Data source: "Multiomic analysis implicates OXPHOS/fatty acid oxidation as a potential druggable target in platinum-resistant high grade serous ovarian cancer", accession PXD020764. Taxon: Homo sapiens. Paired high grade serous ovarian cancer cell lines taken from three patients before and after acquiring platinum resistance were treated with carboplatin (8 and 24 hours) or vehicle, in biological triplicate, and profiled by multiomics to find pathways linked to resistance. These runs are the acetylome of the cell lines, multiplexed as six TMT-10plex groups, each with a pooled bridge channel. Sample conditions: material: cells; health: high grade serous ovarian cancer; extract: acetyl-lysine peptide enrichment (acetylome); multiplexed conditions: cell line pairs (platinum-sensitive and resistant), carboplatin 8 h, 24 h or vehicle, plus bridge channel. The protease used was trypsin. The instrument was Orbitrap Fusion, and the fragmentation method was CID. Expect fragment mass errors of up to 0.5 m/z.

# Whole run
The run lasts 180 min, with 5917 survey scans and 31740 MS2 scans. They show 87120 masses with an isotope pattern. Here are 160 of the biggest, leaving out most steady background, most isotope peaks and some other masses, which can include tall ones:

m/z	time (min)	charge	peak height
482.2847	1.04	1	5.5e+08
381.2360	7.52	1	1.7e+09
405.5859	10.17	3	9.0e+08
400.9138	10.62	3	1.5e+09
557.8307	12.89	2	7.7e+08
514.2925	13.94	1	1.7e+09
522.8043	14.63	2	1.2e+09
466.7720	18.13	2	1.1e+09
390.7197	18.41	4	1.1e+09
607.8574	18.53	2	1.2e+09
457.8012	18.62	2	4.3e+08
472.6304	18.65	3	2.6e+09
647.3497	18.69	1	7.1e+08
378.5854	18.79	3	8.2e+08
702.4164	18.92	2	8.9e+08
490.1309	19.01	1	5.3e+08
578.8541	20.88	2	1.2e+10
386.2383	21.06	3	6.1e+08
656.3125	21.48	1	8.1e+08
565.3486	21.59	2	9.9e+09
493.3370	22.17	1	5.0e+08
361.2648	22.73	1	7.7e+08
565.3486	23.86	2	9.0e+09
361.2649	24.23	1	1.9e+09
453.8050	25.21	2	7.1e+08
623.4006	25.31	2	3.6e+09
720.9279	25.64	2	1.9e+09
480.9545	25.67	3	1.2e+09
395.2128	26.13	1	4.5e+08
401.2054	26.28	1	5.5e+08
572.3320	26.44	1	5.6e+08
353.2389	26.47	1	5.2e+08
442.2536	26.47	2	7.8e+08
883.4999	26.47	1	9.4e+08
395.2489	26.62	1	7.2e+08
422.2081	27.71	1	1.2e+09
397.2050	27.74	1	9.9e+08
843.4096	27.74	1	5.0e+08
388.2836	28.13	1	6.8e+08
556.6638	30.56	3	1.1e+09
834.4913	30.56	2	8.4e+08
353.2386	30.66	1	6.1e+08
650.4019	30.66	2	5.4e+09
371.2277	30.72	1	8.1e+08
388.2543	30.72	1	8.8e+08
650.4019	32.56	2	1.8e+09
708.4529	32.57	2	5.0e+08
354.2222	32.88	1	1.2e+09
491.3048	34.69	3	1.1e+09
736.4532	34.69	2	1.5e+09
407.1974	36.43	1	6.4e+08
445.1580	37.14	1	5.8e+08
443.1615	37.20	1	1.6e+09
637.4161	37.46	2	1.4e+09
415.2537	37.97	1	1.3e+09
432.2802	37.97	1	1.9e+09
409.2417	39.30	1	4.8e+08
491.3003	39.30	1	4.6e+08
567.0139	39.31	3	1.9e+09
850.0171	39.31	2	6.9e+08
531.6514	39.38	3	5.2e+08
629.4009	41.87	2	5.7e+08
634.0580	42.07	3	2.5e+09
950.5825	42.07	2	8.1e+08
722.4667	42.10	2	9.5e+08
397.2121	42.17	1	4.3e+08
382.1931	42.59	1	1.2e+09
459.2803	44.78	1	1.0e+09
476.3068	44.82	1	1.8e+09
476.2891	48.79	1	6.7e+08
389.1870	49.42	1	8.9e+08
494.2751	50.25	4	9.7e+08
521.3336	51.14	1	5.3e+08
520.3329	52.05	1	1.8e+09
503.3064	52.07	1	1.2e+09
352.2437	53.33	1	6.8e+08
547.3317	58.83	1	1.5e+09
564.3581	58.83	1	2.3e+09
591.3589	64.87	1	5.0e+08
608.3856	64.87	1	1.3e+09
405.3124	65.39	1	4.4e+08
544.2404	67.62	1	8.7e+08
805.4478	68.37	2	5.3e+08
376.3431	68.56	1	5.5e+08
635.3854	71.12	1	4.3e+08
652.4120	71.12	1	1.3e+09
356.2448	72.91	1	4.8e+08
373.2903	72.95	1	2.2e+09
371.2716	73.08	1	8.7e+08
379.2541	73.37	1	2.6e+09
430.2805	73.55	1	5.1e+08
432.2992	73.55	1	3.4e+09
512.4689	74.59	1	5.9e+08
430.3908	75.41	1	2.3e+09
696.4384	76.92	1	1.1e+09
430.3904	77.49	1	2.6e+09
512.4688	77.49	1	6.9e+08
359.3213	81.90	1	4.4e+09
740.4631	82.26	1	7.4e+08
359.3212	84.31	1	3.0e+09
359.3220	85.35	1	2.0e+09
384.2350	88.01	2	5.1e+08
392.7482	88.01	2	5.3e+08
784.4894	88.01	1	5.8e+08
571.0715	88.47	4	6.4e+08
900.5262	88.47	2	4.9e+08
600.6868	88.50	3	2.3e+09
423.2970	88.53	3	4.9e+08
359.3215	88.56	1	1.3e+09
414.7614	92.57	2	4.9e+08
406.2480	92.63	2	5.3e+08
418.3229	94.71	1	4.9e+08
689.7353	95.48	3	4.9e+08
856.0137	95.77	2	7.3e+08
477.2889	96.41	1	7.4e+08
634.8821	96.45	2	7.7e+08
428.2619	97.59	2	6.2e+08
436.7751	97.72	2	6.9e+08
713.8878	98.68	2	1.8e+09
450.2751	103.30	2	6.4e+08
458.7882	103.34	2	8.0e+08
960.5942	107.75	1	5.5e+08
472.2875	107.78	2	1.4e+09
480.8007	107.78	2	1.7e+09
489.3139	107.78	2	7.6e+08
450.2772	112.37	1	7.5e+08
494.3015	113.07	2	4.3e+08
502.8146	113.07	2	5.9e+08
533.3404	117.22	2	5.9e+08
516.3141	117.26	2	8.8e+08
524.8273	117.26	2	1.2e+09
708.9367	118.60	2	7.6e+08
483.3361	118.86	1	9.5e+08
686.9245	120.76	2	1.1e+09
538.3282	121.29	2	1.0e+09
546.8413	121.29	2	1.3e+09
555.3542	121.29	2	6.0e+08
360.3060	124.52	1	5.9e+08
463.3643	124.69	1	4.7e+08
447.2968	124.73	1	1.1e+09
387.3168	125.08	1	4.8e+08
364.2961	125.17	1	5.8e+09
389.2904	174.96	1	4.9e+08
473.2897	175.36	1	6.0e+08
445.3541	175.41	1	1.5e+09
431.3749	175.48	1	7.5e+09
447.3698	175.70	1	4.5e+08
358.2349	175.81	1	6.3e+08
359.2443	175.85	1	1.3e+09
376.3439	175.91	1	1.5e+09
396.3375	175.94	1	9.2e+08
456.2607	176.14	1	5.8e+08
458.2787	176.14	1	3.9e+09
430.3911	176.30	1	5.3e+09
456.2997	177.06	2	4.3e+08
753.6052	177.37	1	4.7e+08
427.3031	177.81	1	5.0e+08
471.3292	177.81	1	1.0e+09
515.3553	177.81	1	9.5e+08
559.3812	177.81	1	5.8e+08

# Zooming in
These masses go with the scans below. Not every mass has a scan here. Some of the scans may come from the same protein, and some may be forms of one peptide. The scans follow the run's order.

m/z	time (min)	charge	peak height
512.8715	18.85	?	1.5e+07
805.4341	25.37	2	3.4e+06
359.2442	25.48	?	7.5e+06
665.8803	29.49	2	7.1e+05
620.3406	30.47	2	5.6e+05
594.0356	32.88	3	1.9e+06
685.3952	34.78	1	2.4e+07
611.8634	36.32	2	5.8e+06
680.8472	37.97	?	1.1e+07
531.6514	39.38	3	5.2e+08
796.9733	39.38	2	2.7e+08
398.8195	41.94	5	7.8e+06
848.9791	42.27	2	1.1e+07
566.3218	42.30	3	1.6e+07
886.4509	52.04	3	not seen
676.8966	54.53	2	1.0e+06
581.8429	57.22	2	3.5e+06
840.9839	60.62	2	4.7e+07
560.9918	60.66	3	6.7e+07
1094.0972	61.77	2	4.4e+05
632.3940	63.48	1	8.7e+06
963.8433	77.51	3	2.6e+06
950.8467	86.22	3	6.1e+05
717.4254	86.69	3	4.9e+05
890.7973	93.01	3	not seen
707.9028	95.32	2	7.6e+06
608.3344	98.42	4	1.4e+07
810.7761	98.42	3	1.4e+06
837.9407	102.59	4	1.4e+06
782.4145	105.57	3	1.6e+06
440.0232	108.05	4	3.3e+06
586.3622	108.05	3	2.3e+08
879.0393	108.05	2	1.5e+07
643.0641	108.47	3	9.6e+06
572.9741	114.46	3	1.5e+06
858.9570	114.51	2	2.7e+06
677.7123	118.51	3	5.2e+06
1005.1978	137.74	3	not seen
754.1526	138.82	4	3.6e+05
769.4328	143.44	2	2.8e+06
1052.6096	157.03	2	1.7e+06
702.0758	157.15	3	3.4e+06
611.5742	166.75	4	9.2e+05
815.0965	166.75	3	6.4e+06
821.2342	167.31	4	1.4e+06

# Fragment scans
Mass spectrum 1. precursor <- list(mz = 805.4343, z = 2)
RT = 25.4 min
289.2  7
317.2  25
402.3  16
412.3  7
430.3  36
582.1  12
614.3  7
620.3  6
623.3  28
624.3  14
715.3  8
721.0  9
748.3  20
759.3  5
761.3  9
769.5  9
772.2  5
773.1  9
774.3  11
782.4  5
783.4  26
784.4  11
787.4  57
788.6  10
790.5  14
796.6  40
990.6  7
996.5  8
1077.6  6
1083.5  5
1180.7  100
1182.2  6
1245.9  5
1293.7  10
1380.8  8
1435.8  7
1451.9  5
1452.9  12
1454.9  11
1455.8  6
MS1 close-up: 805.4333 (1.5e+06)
Candidate: (+229.16)-SLPSTSSTSSTK(+42.01)R (secure)
Peak identities: 620.3 is y_5 | 996.5 is y_9 | 1083.5 is y_10 | 1180.7 is y_11 | 1293.7 is y_12 | 317.2 is b_1 | 430.3 is b_2 | 614.3 is b_4 | 715.3 is b_5 | 990.6 is b_8 | 1077.6 is b_9 | 1435.8 is b_12 | 790.5 is y_7-H2O | 582.1 is y_11-H2O++ | 412.3 is b_2-H2O | 289.2 is a_1 | 402.3 is a_2 | 796.6 is precursor-H2O++

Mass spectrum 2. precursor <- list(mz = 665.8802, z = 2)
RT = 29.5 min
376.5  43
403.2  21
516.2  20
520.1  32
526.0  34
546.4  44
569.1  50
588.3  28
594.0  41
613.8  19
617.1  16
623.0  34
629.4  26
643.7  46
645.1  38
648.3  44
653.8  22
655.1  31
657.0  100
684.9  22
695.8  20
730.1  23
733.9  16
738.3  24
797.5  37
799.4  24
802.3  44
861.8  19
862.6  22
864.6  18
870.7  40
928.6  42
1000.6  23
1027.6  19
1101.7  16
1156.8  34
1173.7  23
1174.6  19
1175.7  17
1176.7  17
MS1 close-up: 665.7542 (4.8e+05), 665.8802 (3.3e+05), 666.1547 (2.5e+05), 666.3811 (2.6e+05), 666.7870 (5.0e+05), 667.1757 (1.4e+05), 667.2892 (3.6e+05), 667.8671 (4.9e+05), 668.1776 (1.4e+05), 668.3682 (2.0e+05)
Candidate: (+229.16)-TGQIK(+42.01)EVER (secure)
Peak identities: 403.2 is y_3 | 1000.6 is y_8 | 516.2 is b_3 | 629.4 is b_4 | 799.4 is b_5 | 928.6 is b_6 | 1027.6 is b_7 | 1156.8 is b_8 | 657.0 is precursor-H2O++

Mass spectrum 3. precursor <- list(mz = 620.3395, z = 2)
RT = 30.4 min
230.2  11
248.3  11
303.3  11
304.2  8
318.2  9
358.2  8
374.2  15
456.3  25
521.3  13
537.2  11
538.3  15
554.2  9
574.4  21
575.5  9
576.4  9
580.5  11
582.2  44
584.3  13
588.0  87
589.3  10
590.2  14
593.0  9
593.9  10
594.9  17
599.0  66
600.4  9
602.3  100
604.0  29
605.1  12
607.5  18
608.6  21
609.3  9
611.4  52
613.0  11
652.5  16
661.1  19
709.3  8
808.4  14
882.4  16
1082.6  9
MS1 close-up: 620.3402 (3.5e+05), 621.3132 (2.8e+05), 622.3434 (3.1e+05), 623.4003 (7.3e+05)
Candidate: (+229.16)-QYMGVSK(+42.01)R (secure)
Peak identities: 882.4 is y_7 | 358.2 is b_1 | 521.3 is b_2 | 709.3 is b_4 | 808.4 is b_5 | 611.4 is precursor-H2O++

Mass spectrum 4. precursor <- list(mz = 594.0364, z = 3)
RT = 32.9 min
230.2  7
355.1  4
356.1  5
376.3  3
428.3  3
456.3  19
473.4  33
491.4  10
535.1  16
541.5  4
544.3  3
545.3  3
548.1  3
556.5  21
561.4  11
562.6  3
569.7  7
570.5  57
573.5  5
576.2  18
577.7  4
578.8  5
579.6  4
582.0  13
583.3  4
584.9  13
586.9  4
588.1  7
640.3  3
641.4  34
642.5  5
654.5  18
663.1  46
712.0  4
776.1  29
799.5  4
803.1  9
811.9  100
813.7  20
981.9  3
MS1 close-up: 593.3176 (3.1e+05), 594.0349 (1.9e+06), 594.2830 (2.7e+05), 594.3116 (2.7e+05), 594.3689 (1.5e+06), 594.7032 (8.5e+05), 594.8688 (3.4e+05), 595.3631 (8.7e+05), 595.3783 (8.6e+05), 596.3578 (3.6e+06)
Candidate: (+229.16)-PEPAK(+229.16)SAPAPK(+229.16) (secure)
Peak identities: 376.3 is y_1 | 473.4 is y_2 | 544.3 is y_3 | 641.4 is y_4 | 799.5 is y_6 | 578.8 is y_7++ | 663.1 is y_9++ | 456.3 is b_2 | 491.4 is b_5++ | 535.1 is b_6++ | 570.5 is b_7++ | 654.5 is b_9++ | 561.4 is b_7-H2O++ | 428.3 is a_2 | 642.5 is y_4 isotope

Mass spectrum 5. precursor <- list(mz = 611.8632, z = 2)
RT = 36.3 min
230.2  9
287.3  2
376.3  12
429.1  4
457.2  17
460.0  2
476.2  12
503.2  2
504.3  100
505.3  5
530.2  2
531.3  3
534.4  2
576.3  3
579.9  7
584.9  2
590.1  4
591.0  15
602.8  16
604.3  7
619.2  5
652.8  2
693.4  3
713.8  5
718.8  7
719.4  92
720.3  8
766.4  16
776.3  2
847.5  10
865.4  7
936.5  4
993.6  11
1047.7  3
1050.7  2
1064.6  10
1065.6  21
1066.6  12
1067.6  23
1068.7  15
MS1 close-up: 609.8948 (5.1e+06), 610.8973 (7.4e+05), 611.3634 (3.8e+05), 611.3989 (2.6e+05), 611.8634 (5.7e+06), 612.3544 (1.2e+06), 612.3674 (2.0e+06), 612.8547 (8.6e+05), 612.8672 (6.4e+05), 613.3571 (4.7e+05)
Candidate: (+229.16)-GK(+42.01)FDGAK(+229.16) (secure)
Peak identities: 376.3 is y_1 | 504.3 is y_3 | 619.2 is y_4 | 766.4 is y_5 | 936.5 is y_6 | 287.3 is b_1 | 457.2 is b_2 | 604.3 is b_3 | 719.4 is b_4 | 776.3 is b_5 | 847.5 is b_6 | 576.3 is a_3 | 602.8 is precursor-H2O++ | 505.3 is y_3 isotope | 720.3 is b_4 isotope

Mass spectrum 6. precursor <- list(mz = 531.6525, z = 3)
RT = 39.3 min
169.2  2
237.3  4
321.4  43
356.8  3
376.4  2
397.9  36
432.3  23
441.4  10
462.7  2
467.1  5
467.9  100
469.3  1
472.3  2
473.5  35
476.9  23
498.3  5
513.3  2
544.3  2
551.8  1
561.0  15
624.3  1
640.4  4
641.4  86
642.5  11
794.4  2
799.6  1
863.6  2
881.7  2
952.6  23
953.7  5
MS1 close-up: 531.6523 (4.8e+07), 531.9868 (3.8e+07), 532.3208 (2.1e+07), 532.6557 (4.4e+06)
Relative to scan 4, this peptide measures about 187.15 Da lighter. Recurring here: scan 4's y_2, y_4 and y_6. Shifted by that mass, divided by the ion's charge: that scan's b_5++ to 397.9, b_6++ to 441.4, b_7++ to 476.9, b_9++ to 561.0.
Candidate: (+229.16)-PEPAK(+42.01)SAPAPK(+229.16) (secure)
Peak identities: 473.5 is y_2 | 237.3 is y_2++ | 641.4 is y_4 | 321.4 is y_4++ | 356.8 is y_5++ | 799.6 is y_6 | 794.4 is b_5 | 397.9 is b_5++ | 881.7 is b_6 | 441.4 is b_6++ | 952.6 is b_7 | 476.9 is b_7++ | 561.0 is b_9++ | 863.6 is b_6-H2O | 432.3 is b_6-H2O++ | 467.9 is b_7-H2O++ | 642.5 is y_4 isotope | 953.7 is b_7 isotope

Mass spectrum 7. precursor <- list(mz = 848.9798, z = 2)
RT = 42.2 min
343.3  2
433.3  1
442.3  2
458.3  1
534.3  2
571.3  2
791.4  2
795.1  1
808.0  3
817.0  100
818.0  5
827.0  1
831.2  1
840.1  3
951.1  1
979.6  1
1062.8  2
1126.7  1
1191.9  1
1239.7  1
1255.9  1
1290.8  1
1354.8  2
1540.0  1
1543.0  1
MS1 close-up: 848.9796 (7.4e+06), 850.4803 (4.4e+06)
Candidate: (+229.16)-IVEM(+15.99)STSK(+42.01)TGK(+229.16) (probable)
Peak identities: 433.3 is y_2 | 534.3 is y_3 | 571.3 is b_3 | 840.1 is precursor-H2O++

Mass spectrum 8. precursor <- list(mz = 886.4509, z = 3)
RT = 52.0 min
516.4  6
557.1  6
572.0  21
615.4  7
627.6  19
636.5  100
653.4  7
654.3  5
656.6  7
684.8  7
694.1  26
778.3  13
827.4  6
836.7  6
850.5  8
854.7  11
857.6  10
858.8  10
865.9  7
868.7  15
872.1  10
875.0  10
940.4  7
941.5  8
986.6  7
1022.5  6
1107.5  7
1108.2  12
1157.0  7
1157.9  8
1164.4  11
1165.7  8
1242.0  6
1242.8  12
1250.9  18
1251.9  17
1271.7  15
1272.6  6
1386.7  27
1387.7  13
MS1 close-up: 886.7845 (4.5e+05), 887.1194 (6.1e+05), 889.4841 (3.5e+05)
Candidate: (+229.16)-TGQVYYNTDDEREGGSVLVK(+42.01)R (secure)
Peak identities: 857.6 is y_8 | 986.6 is y_9 | 572.0 is y_10++ | 636.5 is y_11++ | 940.4 is y_16++ | 1164.4 is y_20++ | 516.4 is b_3 | 615.4 is b_4 | 778.3 is b_5 | 941.5 is b_6 | 836.7 is b_12++ | 1107.5 is b_18++ | 1157.0 is b_19++ | 1242.0 is b_20++ | 827.4 is b_12-H2O++ | 627.6 is y_16+++ or y_11-H2O++ | 694.1 is y_12++ or b_10++ | 1271.7 is y_11 or b_9 | 1386.7 is b_10 or y_12

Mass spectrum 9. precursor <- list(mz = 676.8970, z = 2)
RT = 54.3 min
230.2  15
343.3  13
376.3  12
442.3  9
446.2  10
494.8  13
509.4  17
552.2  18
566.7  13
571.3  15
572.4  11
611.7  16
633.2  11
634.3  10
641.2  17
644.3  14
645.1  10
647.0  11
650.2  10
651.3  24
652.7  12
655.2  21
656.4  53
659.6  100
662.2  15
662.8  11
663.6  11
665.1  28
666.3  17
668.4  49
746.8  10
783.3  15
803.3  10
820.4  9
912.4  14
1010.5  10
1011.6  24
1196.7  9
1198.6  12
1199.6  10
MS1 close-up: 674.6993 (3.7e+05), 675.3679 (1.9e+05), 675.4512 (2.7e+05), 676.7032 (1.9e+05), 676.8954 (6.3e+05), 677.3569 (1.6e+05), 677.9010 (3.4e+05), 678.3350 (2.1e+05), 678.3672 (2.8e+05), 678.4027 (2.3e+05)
Candidate: (+229.16)-IVEMSTSK(+229.16) (secure)
Peak identities: 376.3 is y_1 | 651.3 is y_4 | 1010.5 is y_7 | 343.3 is b_1 | 442.3 is b_2 | 571.3 is b_3 | 668.4 is precursor-H2O++

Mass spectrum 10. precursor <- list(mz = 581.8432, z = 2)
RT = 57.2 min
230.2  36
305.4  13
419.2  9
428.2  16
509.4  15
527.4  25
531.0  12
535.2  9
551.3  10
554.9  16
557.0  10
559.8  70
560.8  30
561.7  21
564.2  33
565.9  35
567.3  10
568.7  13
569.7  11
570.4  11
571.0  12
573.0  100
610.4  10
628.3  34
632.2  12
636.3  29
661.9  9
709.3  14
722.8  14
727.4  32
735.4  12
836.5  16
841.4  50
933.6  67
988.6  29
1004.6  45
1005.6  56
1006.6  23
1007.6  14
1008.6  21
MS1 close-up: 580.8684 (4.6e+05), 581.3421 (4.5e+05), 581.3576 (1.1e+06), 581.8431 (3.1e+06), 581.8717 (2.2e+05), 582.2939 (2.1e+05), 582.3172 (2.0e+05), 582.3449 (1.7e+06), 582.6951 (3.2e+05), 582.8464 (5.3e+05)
Candidate: (+229.16)-PTVTVNFR (probable)
Peak identities: 535.2 is y_4 | 636.3 is y_5 | 735.4 is y_6 | 836.5 is y_7 | 428.2 is b_2 | 527.4 is b_3 | 628.3 is b_4 | 727.4 is b_5 | 841.4 is b_6 | 988.6 is b_7 | 509.4 is b_3-H2O | 610.4 is b_4-H2O | 419.2 is y_3-NH3 or y_7++ | 573.0 is precursor-H2O++

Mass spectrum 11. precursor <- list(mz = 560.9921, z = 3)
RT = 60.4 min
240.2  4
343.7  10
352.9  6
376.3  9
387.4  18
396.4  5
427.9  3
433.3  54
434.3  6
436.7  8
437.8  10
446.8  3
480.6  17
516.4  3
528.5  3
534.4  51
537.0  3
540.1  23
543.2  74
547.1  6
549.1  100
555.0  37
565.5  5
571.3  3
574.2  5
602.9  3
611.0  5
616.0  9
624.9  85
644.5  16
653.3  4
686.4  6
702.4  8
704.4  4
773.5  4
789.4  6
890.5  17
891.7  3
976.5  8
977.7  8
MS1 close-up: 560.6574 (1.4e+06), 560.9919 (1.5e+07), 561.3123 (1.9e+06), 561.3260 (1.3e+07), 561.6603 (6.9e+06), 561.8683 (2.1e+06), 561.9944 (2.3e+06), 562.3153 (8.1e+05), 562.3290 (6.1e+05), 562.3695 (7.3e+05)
Candidate: (+229.16)-IVEMSTSK(+42.01)TGK(+229.16) (secure)
Peak identities: 376.3 is y_1 | 433.3 is y_2 | 534.4 is y_3 | 704.4 is y_4 | 352.9 is y_4++ | 396.4 is y_5++ | 446.8 is y_6++ | 702.4 is b_4 | 789.4 is b_5 | 890.5 is b_6 | 977.7 is b_7 | 624.9 is b_9++ | 516.4 is y_3-H2O | 686.4 is y_4-H2O | 773.5 is y_5-H2O | 387.4 is y_5-H2O++ | 437.8 is y_6-H2O++ | 436.7 is b_6-H2O++ | 565.5 is b_8-H2O++ | 616.0 is b_9-H2O++ | 644.5 is b_10-H2O++ | 555.0 is precursor-H2O+++ | 434.3 is y_2 isotope | 891.7 is b_6 isotope

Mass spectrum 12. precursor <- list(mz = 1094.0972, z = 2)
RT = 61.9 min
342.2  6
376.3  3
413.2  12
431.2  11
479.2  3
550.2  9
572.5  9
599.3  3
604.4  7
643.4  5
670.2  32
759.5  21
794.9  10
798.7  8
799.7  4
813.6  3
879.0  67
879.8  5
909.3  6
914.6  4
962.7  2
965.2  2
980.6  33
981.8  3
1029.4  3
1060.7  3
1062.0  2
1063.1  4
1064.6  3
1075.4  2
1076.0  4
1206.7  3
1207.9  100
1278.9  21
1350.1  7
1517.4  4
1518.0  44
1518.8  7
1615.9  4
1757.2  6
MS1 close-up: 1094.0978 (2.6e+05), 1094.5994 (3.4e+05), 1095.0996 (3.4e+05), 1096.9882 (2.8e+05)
Candidate: (+42.01)-SETAPAAPAAAPPAEK(+42.01)APVK(+229.16) (secure)
Peak identities: 376.3 is y_1 | 572.5 is y_3 | 643.4 is y_4 | 813.6 is y_5 | 1207.9 is y_9 | 1278.9 is y_10 | 1350.1 is y_11 | 1518.0 is y_13 | 759.5 is y_13++ | 794.9 is y_14++ | 1757.2 is y_16 | 879.0 is y_16++ | 914.6 is y_17++ | 965.2 is y_18++ | 431.2 is b_4 | 599.3 is b_6 | 670.2 is b_7 | 909.3 is b_10 | 980.6 is b_11 | 1615.9 is b_17 | 342.2 is b_3-H2O | 413.2 is b_4-H2O | 962.7 is b_11-H2O | 1060.7 is b_12-NH3 | 981.8 is b_11 isotope | 1518.8 is y_13 isotope

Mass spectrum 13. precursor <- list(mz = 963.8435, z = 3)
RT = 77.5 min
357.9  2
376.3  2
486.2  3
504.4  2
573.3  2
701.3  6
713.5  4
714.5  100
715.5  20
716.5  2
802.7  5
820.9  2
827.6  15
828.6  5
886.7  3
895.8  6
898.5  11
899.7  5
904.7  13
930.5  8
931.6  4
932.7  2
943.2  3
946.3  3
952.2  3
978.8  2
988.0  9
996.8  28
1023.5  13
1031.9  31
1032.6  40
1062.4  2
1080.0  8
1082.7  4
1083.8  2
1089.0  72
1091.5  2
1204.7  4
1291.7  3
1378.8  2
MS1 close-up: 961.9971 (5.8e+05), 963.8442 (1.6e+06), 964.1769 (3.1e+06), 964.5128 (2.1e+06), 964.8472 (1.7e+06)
Candidate: (+229.16)-GQASQTQC(+57.02)NSSSDGK(+42.01)LAAIPLQK(+229.16) (secure)
Peak identities: 376.3 is y_1 | 504.4 is y_2 | 714.5 is y_4 | 827.6 is y_5 | 898.5 is y_6 | 1082.7 is y_8 | 486.2 is b_3 | 573.3 is b_4 | 701.3 is b_5 | 930.5 is b_7 | 1204.7 is b_9 | 1291.7 is b_10 | 1378.8 is b_11 | 904.7 is b_15++ | 996.8 is b_17++ | 1031.9 is b_18++ | 1089.0 is b_19++ | 715.5 is y_4 isotope | 828.6 is y_5 isotope | 899.7 is y_6 isotope | 931.6 is b_7 isotope | 1083.8 is y_8 isotope

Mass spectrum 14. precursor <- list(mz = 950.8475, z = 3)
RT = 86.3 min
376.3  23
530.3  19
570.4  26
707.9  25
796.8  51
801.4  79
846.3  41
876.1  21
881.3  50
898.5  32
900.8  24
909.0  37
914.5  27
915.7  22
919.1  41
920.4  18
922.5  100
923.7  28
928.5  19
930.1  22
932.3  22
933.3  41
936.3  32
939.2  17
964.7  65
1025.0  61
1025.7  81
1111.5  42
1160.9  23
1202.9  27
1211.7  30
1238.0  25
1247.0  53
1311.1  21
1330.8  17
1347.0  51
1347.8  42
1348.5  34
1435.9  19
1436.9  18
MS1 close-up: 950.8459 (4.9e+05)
Candidate: (+229.16)-QATVGDINTERPGMLDFTGK(+42.01)AK(+229.16) via the M+1 peak (probable)
Peak identities: 376.3 is y_1 | 922.5 is y_6 | 1435.9 is y_11 | 796.8 is y_12++ | 1025.0 is y_16++ | 1160.9 is y_19++ | 1247.0 is y_21++ | 530.3 is b_3 | 801.4 is b_6 | 914.5 is b_7 | 707.9 is b_11++ | 964.7 is b_16++ | 1111.5 is y_18++ or b_9-H2O | 1238.0 is b_21++ or y_21-H2O++ | 923.7 is y_6 isotope | 1436.9 is y_11 isotope

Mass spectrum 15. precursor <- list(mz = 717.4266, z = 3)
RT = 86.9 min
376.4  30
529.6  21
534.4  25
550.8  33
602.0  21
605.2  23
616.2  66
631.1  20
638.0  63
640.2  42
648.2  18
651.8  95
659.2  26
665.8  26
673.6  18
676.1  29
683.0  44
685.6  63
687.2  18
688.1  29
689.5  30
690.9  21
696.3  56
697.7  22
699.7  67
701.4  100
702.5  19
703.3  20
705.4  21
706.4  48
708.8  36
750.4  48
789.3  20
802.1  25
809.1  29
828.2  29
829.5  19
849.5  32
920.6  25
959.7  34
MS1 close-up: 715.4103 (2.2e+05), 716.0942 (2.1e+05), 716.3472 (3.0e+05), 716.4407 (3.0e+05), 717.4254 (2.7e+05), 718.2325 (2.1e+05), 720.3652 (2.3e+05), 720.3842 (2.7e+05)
Candidate: (+229.16)-LLPGELAK(+42.01)HAVSEGTK(+229.16) (uncertain)
Peak identities: 376.4 is y_1 | 534.4 is y_3 | 750.4 is y_5 | 849.5 is y_6 | 920.6 is y_7 | 529.6 is y_8++ | 706.4 is y_11++ | 616.2 is b_9++ | 651.8 is b_10++ | 701.4 is b_11++ | 809.1 is b_13++

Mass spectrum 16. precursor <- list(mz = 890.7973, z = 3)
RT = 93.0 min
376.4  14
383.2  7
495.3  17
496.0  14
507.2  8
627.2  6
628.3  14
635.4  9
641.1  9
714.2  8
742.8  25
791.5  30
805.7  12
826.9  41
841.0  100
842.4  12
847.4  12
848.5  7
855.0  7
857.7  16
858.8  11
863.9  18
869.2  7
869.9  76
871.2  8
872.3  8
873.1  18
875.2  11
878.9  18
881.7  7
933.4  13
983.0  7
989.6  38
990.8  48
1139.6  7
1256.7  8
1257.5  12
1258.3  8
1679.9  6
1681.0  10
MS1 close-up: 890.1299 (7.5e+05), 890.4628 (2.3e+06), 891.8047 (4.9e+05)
Candidate: (+229.16)-MFRPMEEEFGPVPSK(+42.01)QMK(+229.16) via the M+2 peak (probable)
Peak identities: 376.4 is y_1 | 635.4 is y_3 | 805.7 is y_4 | 989.6 is y_6 | 495.3 is y_6++ | 714.2 is b_9++ | 742.8 is b_10++ | 1679.9 is b_12 | 507.2 is y_2 or y_11+++

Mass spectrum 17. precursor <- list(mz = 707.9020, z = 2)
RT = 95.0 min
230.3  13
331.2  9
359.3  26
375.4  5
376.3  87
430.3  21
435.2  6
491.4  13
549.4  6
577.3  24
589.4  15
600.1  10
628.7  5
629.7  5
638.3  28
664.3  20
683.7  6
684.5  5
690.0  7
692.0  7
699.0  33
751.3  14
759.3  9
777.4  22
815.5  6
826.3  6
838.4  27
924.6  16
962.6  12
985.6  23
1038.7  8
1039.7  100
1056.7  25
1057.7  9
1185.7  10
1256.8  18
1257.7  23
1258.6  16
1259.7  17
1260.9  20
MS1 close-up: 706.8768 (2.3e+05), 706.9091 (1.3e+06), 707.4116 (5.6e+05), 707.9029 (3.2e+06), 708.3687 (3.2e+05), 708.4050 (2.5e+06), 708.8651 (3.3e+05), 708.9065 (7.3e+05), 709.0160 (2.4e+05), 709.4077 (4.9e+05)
Candidate: (+229.16)-EAFSLFDK(+229.16) (secure)
Peak identities: 376.3 is y_1 | 491.4 is y_2 | 638.3 is y_3 | 751.3 is y_4 | 838.4 is y_5 | 985.6 is y_6 | 1056.7 is y_7 | 359.3 is b_1 | 430.3 is b_2 | 577.3 is b_3 | 664.3 is b_4 | 777.4 is b_5 | 924.6 is b_6 | 1039.7 is b_7 | 1038.7 is y_7-H2O | 331.2 is a_1 | 549.4 is a_3 | 699.0 is precursor-H2O++ | 1057.7 is y_7 isotope

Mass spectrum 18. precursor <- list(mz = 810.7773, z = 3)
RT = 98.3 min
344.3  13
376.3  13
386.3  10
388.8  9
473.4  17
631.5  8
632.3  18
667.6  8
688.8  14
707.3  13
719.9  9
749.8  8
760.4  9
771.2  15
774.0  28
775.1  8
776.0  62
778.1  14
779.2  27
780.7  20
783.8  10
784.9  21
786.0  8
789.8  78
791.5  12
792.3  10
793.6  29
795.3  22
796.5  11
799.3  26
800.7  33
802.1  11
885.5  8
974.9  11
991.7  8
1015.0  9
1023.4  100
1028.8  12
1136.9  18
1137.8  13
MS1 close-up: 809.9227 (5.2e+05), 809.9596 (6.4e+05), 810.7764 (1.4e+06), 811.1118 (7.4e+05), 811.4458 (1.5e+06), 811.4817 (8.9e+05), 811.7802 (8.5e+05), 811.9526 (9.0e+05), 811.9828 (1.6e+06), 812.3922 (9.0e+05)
Candidate: (+229.16)-RPPSGFFLFC(+57.02)SEFRPK(+229.16) (secure)
Peak identities: 376.3 is y_1 | 473.4 is y_2 | 388.8 is y_4++ | 780.7 is y_10++ | 974.9 is y_14++ | 1023.4 is y_15++ | 386.3 is b_1 | 667.6 is b_4 | 719.9 is b_10++ | 707.3 is y_9++ or b_5-NH3

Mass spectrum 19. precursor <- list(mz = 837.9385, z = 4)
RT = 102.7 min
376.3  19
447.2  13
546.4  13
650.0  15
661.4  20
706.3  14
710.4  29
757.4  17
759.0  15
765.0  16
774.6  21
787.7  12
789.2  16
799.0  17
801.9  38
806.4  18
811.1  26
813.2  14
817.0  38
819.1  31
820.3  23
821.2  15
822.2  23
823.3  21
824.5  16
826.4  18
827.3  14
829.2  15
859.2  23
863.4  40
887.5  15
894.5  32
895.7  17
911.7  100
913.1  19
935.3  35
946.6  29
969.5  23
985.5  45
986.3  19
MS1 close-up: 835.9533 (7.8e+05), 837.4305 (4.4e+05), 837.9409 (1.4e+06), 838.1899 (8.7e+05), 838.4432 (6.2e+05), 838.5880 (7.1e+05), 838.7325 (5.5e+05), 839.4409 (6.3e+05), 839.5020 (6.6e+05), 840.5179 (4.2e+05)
Candidate: (+229.16)-WVGGQHPC(+57.02)FIIAEIGQNHQGDLDVAK(+229.16) via the M+1 peak (outside chance); alternatively (+229.16)-WVGGQHPC(+57.02)FIIAEIGQN(+0.98)HQGDLDVAK(+229.16) (outside chance); alternatively (+229.16)-WVGGQHPC(+57.02)FIIAEIGQNHQ(+0.98)GDLDVAK(+229.16) (outside chance); alternatively (+229.16)-WVGGQHPC(+57.02)FIIAEIGQ(+0.98)NHQGDLDVAK(+229.16) (outside chance)
Peak identities for the leading candidate: 376.3 is y_1 | 447.2 is y_2 | 546.4 is y_3 | 661.4 is y_4 | 774.6 is y_5 | 946.6 is y_7 | 819.1 is y_20+++ | 757.4 is b_5 | 894.5 is b_6 | 650.0 is b_9++ | 706.3 is b_10++ | 863.4 is b_13++ | 935.3 is b_23+++ | 895.7 is b_6 isotope

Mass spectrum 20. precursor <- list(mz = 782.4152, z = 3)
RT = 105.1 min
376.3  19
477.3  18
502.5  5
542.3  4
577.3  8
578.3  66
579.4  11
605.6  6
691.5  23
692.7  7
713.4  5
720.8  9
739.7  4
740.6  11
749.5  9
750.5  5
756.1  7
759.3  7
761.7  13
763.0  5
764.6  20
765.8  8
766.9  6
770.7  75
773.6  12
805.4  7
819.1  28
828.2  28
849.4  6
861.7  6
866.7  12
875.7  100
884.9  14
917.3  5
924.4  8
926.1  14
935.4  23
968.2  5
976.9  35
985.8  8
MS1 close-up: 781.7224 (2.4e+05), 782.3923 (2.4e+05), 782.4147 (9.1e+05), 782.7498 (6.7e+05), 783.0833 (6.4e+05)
Relative to scan 17, the neutral mass is about 930.43 Da heavier. Shared peaks include scan 17's b_3, b_6 and y_1.
Candidate: (+229.16)-EAFSLFDK(+42.01)DGDGTITTK(+229.16) (secure)
Peak identities: 376.3 is y_1 | 477.3 is y_2 | 578.3 is y_3 | 849.4 is y_6 | 577.3 is b_3 | 924.4 is b_6 | 828.2 is b_13++ | 935.4 is b_15++ | 759.3 is b_5-H2O | 926.1 is b_15-H2O++ | 691.5 is y_4 or b_10++ | 884.9 is y_14++ or b_14++ | 976.9 is b_16-H2O++ or b_16-NH3++ | 579.4 is y_3 isotope

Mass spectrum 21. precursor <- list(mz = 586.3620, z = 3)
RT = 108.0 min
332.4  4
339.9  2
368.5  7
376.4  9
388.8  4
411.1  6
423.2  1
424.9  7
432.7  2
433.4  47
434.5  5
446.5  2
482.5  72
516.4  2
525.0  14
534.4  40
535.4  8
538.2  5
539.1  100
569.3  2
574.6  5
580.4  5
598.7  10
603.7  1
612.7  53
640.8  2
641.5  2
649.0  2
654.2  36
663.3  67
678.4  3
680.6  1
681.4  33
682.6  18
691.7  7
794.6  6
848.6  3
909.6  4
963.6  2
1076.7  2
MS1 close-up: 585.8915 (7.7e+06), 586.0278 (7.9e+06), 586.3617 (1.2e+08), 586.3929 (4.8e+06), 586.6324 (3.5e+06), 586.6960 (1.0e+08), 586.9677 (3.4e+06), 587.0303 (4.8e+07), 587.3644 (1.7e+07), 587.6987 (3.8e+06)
Candidate: (+229.16)-VHLVGIDIFTGK(+229.16) (secure)
Peak identities: 376.4 is y_1 | 433.4 is y_2 | 534.4 is y_3 | 681.4 is y_4 | 794.6 is y_5 | 909.6 is y_6 | 678.4 is b_4 | 368.5 is b_5++ | 848.6 is b_6 | 424.9 is b_6++ | 963.6 is b_7 | 482.5 is b_7++ | 1076.7 is b_8 | 539.1 is b_8++ | 612.7 is b_9++ | 663.3 is b_10++ | 691.7 is b_11++ | 654.2 is b_10-H2O++ | 434.5 is y_2 isotope | 535.4 is y_3 isotope

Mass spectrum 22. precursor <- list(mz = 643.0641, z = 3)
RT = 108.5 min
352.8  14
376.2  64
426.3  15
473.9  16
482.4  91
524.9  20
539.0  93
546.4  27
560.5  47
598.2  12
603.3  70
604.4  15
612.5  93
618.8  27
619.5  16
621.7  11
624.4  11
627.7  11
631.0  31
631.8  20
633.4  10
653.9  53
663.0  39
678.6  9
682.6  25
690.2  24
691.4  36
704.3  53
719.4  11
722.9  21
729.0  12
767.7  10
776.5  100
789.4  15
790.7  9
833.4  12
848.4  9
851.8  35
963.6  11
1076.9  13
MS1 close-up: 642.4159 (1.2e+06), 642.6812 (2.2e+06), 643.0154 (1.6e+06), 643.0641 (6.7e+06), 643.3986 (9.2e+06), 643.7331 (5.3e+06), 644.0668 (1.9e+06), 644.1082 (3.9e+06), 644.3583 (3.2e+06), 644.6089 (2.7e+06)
Compared with scan 21, the neutral mass is about 170.11 Da heavier. The peaks in common include that scan's b_4, b_7, b_7++, b_8++, b_9++, b_10++, b_11++ and y_1. Moved by the same mass: scan 21's y_2 to 603.3 (y_3 here), y_3 to 704.3 (y_4 here).
Candidate: (+229.16)-VHLVGIDIFTGK(+42.01)K(+229.16) (secure)
Peak identities: 376.2 is y_1 | 546.4 is y_2 | 603.3 is y_3 | 704.3 is y_4 | 352.8 is y_4++ | 426.3 is y_5++ | 678.6 is b_4 | 963.6 is b_7 | 482.4 is b_7++ | 539.0 is b_8++ | 612.5 is b_9++ | 663.0 is b_10++ | 691.4 is b_11++ | 776.5 is b_12++ | 833.4 is y_5-H2O | 653.9 is b_10-H2O++ | 682.6 is b_11-H2O++ | 604.4 is y_3 isotope

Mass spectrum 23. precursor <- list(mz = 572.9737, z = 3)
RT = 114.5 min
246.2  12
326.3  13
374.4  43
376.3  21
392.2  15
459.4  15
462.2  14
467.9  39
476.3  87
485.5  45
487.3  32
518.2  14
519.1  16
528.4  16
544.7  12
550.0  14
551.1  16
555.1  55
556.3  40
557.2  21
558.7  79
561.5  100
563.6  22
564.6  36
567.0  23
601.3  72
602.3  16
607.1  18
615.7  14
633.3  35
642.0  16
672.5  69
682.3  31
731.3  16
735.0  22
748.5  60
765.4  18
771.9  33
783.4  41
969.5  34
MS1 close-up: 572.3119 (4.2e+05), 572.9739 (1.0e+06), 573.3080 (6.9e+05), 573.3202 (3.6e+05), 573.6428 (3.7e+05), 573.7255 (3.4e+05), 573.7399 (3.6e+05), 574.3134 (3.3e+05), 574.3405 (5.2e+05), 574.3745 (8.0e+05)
Candidate: (+229.16)-AFAYTWFNLQAR (secure)
Peak identities: 246.2 is y_2 | 487.3 is y_4 | 601.3 is y_5 | 748.5 is y_6 | 467.9 is y_7++ | 518.2 is y_8++ | 682.3 is b_4 | 783.4 is b_5 | 969.5 is b_6 | 485.5 is b_6++ | 558.7 is b_7++ | 615.7 is b_8++ | 672.5 is b_9++ | 771.9 is b_11++ | 765.4 is b_5-H2O | 476.3 is b_6-H2O++ | 550.0 is b_7-H2O++ | 607.1 is b_8-H2O++ | 567.0 is precursor-H2O+++ | 602.3 is y_5 isotope

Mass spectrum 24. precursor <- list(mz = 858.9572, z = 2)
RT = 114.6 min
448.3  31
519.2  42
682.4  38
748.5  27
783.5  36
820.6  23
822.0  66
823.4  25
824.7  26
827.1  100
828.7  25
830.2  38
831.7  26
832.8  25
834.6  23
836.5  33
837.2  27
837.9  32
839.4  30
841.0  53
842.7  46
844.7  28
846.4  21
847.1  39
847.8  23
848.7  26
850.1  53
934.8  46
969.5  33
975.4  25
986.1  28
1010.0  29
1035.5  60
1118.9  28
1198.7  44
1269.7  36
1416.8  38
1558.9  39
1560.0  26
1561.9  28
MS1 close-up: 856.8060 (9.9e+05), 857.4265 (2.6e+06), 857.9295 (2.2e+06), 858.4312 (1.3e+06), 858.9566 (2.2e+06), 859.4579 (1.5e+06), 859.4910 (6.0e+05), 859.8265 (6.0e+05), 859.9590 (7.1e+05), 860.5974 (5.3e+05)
Same neutral mass as scan 23, in a different charge state and at about the same time. Recurring here: scan 23's b_4, b_5, b_6 and y_6.
Candidate: (+229.16)-AFAYTWFNLQAR (secure)
Peak identities: 748.5 is y_6 | 934.8 is y_7 | 1035.5 is y_8 | 1198.7 is y_9 | 1269.7 is y_10 | 1416.8 is y_11 | 448.3 is b_2 | 519.2 is b_3 | 682.4 is b_4 | 783.5 is b_5 | 969.5 is b_6 | 850.1 is precursor-H2O++

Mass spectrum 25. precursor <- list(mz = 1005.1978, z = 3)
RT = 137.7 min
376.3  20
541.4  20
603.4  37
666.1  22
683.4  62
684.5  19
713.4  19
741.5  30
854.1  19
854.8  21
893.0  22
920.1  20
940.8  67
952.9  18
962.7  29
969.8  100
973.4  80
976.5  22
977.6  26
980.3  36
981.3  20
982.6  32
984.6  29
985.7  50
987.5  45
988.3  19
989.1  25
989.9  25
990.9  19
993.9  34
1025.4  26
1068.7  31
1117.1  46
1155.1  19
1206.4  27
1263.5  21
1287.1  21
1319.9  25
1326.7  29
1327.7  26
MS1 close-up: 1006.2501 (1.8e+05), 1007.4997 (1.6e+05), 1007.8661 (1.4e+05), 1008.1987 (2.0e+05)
Candidate: (+229.16)-VLVTVEEDDTIMEELVDNHGK(+42.01)K(+229.16) (probable)
Peak identities: 376.3 is y_1 | 603.4 is y_3 | 854.8 is y_5 | 969.8 is y_6 | 1068.7 is y_7 | 893.0 is y_13++ | 1287.1 is y_20++ | 541.4 is b_3 | 741.5 is b_5 | 666.1 is b_10++ | 973.4 is b_15++ | 1206.4 is b_19++ | 1319.9 is b_21++ | 713.4 is b_11-H2O++ or a_5

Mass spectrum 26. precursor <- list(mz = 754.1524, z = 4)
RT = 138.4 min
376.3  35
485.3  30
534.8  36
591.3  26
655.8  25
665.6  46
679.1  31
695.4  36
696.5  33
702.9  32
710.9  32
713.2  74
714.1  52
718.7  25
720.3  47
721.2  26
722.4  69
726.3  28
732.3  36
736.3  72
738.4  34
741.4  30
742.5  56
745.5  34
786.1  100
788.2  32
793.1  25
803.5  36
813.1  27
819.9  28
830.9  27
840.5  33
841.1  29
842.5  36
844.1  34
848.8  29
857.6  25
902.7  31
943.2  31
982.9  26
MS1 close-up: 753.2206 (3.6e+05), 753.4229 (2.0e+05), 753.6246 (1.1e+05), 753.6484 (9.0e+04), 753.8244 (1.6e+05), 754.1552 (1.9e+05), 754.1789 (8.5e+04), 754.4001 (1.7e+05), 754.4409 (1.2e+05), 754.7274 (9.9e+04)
Candidate: (+229.16)-VLVTVEEDDTIMEELVDNHGK(+42.01)K(+229.16) (probable)
Peak identities: 376.3 is y_1 | 485.3 is y_6++ | 591.3 is y_8++ | 655.8 is y_9++ | 786.1 is y_11++ | 842.5 is y_12++ | 741.4 is b_5 | 788.2 is b_12++ | 722.4 is b_11++ or y_4-H2O

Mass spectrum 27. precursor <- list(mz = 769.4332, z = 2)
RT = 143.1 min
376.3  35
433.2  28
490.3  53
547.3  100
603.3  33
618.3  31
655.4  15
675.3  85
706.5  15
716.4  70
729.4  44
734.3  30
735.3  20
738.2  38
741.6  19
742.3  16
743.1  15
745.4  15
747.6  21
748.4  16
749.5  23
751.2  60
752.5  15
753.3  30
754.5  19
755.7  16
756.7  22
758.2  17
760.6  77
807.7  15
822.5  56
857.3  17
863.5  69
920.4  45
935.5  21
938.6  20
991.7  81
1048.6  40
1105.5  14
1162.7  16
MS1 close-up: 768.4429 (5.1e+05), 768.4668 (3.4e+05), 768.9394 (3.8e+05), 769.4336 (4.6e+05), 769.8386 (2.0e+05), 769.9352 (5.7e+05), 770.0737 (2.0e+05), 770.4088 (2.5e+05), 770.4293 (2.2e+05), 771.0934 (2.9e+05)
Candidate: (+42.01)-SVFGK(+42.01)LFGAGGGK(+229.16) (secure)
Peak identities: 376.3 is y_1 | 490.3 is y_3 | 547.3 is y_4 | 618.3 is y_5 | 675.3 is y_6 | 822.5 is y_7 | 935.5 is y_8 | 1162.7 is y_10 | 655.4 is y_11++ | 603.3 is b_5 | 716.4 is b_6 | 863.5 is b_7 | 920.4 is b_8 | 991.7 is b_9 | 1048.6 is b_10 | 433.2 is b_4 or y_2 | 1105.5 is b_11 or y_9 | 760.6 is precursor-H2O++

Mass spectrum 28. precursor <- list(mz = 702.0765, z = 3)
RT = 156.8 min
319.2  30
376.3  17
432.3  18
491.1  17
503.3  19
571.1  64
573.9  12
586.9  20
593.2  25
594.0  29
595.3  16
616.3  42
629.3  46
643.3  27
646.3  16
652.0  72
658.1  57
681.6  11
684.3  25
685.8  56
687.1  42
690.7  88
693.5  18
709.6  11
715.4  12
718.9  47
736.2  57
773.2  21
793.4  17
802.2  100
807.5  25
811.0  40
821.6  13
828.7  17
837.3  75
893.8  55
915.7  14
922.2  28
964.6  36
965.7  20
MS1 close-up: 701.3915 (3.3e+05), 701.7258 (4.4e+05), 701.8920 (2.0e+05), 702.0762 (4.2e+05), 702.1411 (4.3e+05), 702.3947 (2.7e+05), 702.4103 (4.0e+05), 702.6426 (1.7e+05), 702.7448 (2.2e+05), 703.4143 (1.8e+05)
Candidate: (+229.16)-GIFVFGNPQLSVIALGSR (secure)
Peak identities: 319.2 is y_3 | 432.3 is y_4 | 503.3 is y_5 | 616.3 is y_6 | 715.4 is y_7 | 915.7 is y_9 | 571.1 is y_11++ | 646.3 is b_4 | 793.4 is b_5 | 964.6 is b_7 | 595.3 is b_9++ | 652.0 is b_10++ | 837.3 is b_14++ | 893.8 is b_15++ | 922.2 is b_16++ | 736.2 is b_12-H2O++

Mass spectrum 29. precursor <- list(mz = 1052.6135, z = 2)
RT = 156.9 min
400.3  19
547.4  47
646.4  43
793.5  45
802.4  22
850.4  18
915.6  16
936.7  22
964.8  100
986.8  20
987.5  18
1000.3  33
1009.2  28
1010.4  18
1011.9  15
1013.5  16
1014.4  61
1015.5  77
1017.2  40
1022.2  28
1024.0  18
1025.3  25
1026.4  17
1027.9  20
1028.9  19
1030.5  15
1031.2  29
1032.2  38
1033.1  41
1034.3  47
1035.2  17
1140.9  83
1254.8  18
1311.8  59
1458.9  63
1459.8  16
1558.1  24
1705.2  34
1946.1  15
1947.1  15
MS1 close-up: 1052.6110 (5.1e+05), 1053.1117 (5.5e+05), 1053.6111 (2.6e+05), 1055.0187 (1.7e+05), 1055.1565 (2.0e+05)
The same neutral mass as scan 28, at another charge and at about the same time. Recurring here: scan 28's b_4, b_5, b_7 and y_9.
Candidate: (+229.16)-GIFVFGNPQLSVIALGSR (probable)
Peak identities: 802.4 is y_8 | 915.6 is y_9 | 1140.9 is y_11 | 1254.8 is y_12 | 1311.8 is y_13 | 1458.9 is y_14 | 1558.1 is y_15 | 1705.2 is y_16 | 400.3 is b_2 | 547.4 is b_3 | 646.4 is b_4 | 793.5 is b_5 | 850.4 is b_6 | 964.8 is b_7 | 936.7 is a_7 | 1459.8 is y_14 isotope

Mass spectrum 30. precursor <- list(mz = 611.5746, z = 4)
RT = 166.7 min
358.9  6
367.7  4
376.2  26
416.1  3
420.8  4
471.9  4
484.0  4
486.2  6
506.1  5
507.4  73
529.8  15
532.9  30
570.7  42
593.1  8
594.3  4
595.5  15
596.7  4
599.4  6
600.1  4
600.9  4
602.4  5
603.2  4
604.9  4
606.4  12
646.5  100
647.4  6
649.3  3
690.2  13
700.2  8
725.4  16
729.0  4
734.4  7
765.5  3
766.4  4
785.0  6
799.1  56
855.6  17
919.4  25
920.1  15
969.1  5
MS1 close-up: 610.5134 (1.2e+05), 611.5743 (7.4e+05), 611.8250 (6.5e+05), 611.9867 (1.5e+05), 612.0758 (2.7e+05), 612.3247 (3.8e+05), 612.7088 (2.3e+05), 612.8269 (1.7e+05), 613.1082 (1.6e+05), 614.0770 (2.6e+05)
Candidate: (+229.16)-HNIMDFAMPYFIQVMK(+229.16) (secure)
Peak identities: 376.2 is y_1 | 507.4 is y_2 | 606.4 is y_3 | 734.4 is y_4 | 729.0 is y_10++ | 725.4 is b_4 | 420.8 is b_5++ | 529.8 is b_7++ | 595.5 is b_8++ | 799.1 is b_11++ | 855.6 is b_12++ | 919.4 is b_13++ | 969.1 is b_14++

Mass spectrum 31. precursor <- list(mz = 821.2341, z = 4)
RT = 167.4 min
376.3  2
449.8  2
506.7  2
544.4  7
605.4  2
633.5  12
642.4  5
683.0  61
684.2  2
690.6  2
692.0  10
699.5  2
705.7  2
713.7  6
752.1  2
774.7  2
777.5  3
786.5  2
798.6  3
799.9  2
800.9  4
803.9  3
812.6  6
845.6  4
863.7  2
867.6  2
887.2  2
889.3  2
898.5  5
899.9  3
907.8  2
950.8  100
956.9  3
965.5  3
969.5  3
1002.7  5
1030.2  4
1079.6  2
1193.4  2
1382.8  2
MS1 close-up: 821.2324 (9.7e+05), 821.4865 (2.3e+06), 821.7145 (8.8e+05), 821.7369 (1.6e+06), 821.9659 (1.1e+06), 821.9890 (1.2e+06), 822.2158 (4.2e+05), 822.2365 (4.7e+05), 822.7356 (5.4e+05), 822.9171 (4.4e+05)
Candidate: (+229.16)-NLLEISGPETVPLPNVPSIALPSK(+42.01)PAK(+229.16) (probable)
Peak identities: 376.3 is y_1 | 544.4 is y_3 | 898.5 is y_6 | 950.8 is y_16++ | 699.5 is b_4 | 812.6 is b_5 | 1382.8 is b_11 | 692.0 is b_11++ | 683.0 is b_11-H2O++

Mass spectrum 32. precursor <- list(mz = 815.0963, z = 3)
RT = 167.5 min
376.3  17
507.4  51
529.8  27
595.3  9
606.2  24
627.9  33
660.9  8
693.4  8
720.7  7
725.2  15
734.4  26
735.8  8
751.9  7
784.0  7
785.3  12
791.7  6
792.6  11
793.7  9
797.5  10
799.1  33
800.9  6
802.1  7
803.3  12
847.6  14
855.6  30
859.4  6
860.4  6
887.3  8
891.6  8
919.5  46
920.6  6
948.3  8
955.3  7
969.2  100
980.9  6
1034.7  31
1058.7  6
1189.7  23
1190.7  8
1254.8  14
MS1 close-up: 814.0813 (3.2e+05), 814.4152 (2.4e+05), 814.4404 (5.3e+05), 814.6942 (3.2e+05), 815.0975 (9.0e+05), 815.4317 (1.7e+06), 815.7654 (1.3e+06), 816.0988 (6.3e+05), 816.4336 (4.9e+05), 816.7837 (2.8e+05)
The same neutral mass as scan 30, at another charge. Recurring here: scan 30's b_11++, b_12++, b_13++, b_14++, y_1, y_2, y_3 and y_4.
Candidate: (+229.16)-HNIMDFAMPYFIQVMK(+229.16) (secure)
Peak identities: 376.3 is y_1 | 507.4 is y_2 | 606.2 is y_3 | 734.4 is y_4 | 847.6 is y_5 | 1254.8 is y_8 | 627.9 is y_8++ | 693.4 is y_9++ | 860.4 is y_12++ | 1058.7 is b_7 | 529.8 is b_7++ | 1189.7 is b_8 | 595.3 is b_8++ | 799.1 is b_11++ | 855.6 is b_12++ | 919.5 is b_13++ | 969.2 is b_14++ | 1034.7 is b_15++ | 725.2 is b_10++ or b_4 | 1190.7 is b_8 isotope

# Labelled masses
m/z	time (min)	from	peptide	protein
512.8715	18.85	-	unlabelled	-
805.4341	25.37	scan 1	(+229.16)-SLPSTSSTSSTK(+42.01)R	NFIA
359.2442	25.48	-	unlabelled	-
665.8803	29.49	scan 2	(+229.16)-TGQIK(+42.01)EVER	CLTC (or a close relative)
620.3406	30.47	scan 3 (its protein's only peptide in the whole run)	(+229.16)-QYMGVSK(+42.01)R	UTP4 (rests on one peptide)
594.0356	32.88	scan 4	(+229.16)-PEPAK(+229.16)SAPAPK(+229.16)	H2BC11 (or a close relative)
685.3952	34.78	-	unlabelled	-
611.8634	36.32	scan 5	(+229.16)-GK(+42.01)FDGAK(+229.16)	HMGB3
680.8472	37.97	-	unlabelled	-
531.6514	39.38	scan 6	(+229.16)-PEPAK(+42.01)SAPAPK(+229.16)	H2BC11 (or a close relative)
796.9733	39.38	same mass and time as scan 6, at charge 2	(+229.16)-PEPAK(+42.01)SAPAPK(+229.16)	H2BC11 (or a close relative)
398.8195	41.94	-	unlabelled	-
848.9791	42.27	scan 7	(+229.16)-IVEM(+15.99)STSK(+42.01)TGK(+229.16)	EIF5A (or a close relative)
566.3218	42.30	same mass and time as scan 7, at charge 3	(+229.16)-IVEM(+15.99)STSK(+42.01)TGK(+229.16)	EIF5A (or a close relative)
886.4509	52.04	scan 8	(+229.16)-TGQVYYNTDDEREGGSVLVK(+42.01)R	GRHL2
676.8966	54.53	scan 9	(+229.16)-IVEMSTSK(+229.16)	EIF5A (or a close relative)
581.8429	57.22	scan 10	(+229.16)-PTVTVNFR	-
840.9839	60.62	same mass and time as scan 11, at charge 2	(+229.16)-IVEMSTSK(+42.01)TGK(+229.16)	EIF5A (or a close relative)
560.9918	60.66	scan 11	(+229.16)-IVEMSTSK(+42.01)TGK(+229.16)	EIF5A (or a close relative)
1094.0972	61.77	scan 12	(+42.01)-SETAPAAPAAAPPAEK(+42.01)APVK(+229.16)	H1-2
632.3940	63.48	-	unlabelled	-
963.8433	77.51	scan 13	(+229.16)-GQASQTQC(+57.02)NSSSDGK(+42.01)LAAIPLQK(+229.16)	GRHL2
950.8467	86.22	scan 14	(+229.16)-QATVGDINTERPGMLDFTGK(+42.01)AK(+229.16) via the M+1 peak	DBI
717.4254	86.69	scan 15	(+229.16)-LLPGELAK(+42.01)HAVSEGTK(+229.16) (only a guess)	H2BC11 (or a close relative), if the peptide is right
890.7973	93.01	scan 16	(+229.16)-MFRPMEEEFGPVPSK(+42.01)QMK(+229.16) via the M+2 peak	GRHL2
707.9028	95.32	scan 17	(+229.16)-EAFSLFDK(+229.16)	CALM1 (or a close relative)
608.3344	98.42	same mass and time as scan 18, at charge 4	(+229.16)-RPPSGFFLFC(+57.02)SEFRPK(+229.16)	HMGB3
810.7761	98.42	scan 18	(+229.16)-RPPSGFFLFC(+57.02)SEFRPK(+229.16)	HMGB3
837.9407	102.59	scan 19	(+229.16)-WVGGQHPC(+57.02)FIIAEIGQNHQGDLDVAK(+229.16) via the M+1 peak (modification uncertain)	NANS
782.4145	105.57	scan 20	(+229.16)-EAFSLFDK(+42.01)DGDGTITTK(+229.16)	CALM1
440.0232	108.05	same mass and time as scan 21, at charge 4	(+229.16)-VHLVGIDIFTGK(+229.16)	EIF5A (or a close relative)
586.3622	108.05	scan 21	(+229.16)-VHLVGIDIFTGK(+229.16)	EIF5A (or a close relative)
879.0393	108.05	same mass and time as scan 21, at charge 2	(+229.16)-VHLVGIDIFTGK(+229.16)	EIF5A (or a close relative)
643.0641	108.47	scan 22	(+229.16)-VHLVGIDIFTGK(+42.01)K(+229.16)	EIF5A (or a close relative)
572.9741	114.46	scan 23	(+229.16)-AFAYTWFNLQAR	NFIA (or a close relative)
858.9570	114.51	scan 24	(+229.16)-AFAYTWFNLQAR	NFIA (or a close relative)
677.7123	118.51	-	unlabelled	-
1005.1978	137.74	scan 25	(+229.16)-VLVTVEEDDTIMEELVDNHGK(+42.01)K(+229.16)	NANS
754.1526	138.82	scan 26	(+229.16)-VLVTVEEDDTIMEELVDNHGK(+42.01)K(+229.16)	NANS
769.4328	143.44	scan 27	(+42.01)-SVFGK(+42.01)LFGAGGGK(+229.16)	CHMP4B
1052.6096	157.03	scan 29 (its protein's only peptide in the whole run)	(+229.16)-GIFVFGNPQLSVIALGSR	SGPL1 (rests on one peptide)
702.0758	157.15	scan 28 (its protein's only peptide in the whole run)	(+229.16)-GIFVFGNPQLSVIALGSR	SGPL1 (rests on one peptide)
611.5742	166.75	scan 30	(+229.16)-HNIMDFAMPYFIQVMK(+229.16)	CLTC
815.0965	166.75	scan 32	(+229.16)-HNIMDFAMPYFIQVMK(+229.16)	CLTC
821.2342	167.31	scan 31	(+229.16)-NLLEISGPETVPLPNVPSIALPSK(+42.01)PAK(+229.16)	CHMP4B

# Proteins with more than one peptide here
- Scans 1, 23 and 24: 2 peptides of Nuclear factor 1 A-type (NFIA, Q12857). These scans cover residues 25-36 and 265-277 of its 509 residues. 1 of the peptides could also come from a close relative.
- Scans 2, 30 and 32: 2 peptides of Clathrin heavy chain 1 (CLTC, Q00610). These scans cover residues 738-746 and 1589-1604 of its 1675 residues. 1 of the peptides could also come from a close relative.
- Scans 5 and 18: 2 peptides of High mobility group protein B3 (HMGB3, O15347). These scans cover residues 95-110 and 164-170 of its 200 residues.
- Scans 7, 9, 11, 21 and 22: 4 peptides of Eukaryotic translation initiation factor 5A-1 (EIF5A, P63241). These scans cover residues 40-50 and 56-68 of its 154 residues. Each could also come from a close relative.
- Scans 8, 13 and 16: 3 peptides of Grainyhead-like protein 2 homolog (GRHL2, Q6ISB3). These scans cover residues 439-461 and 493-531 of its 625 residues.
- Scans 17 and 20: 2 peptides of Calmodulin-1 (CALM1, P0DP23). These scans cover residues 15-31 of its 149 residues. 1 of the peptides could also come from a close relative.
- Scans 19, 25 and 26: 2 peptides of N-acetylneuraminate-9-phosphate synthase (NANS, Q9NR45). These scans cover residues 12-37 and 335-356 of its 359 residues.
- Scans 27 and 31: 2 peptides of Charged multivesicular body protein 4b (CHMP4B, Q9H444). These scans cover residues 2-14 and 179-205 of its 224 residues.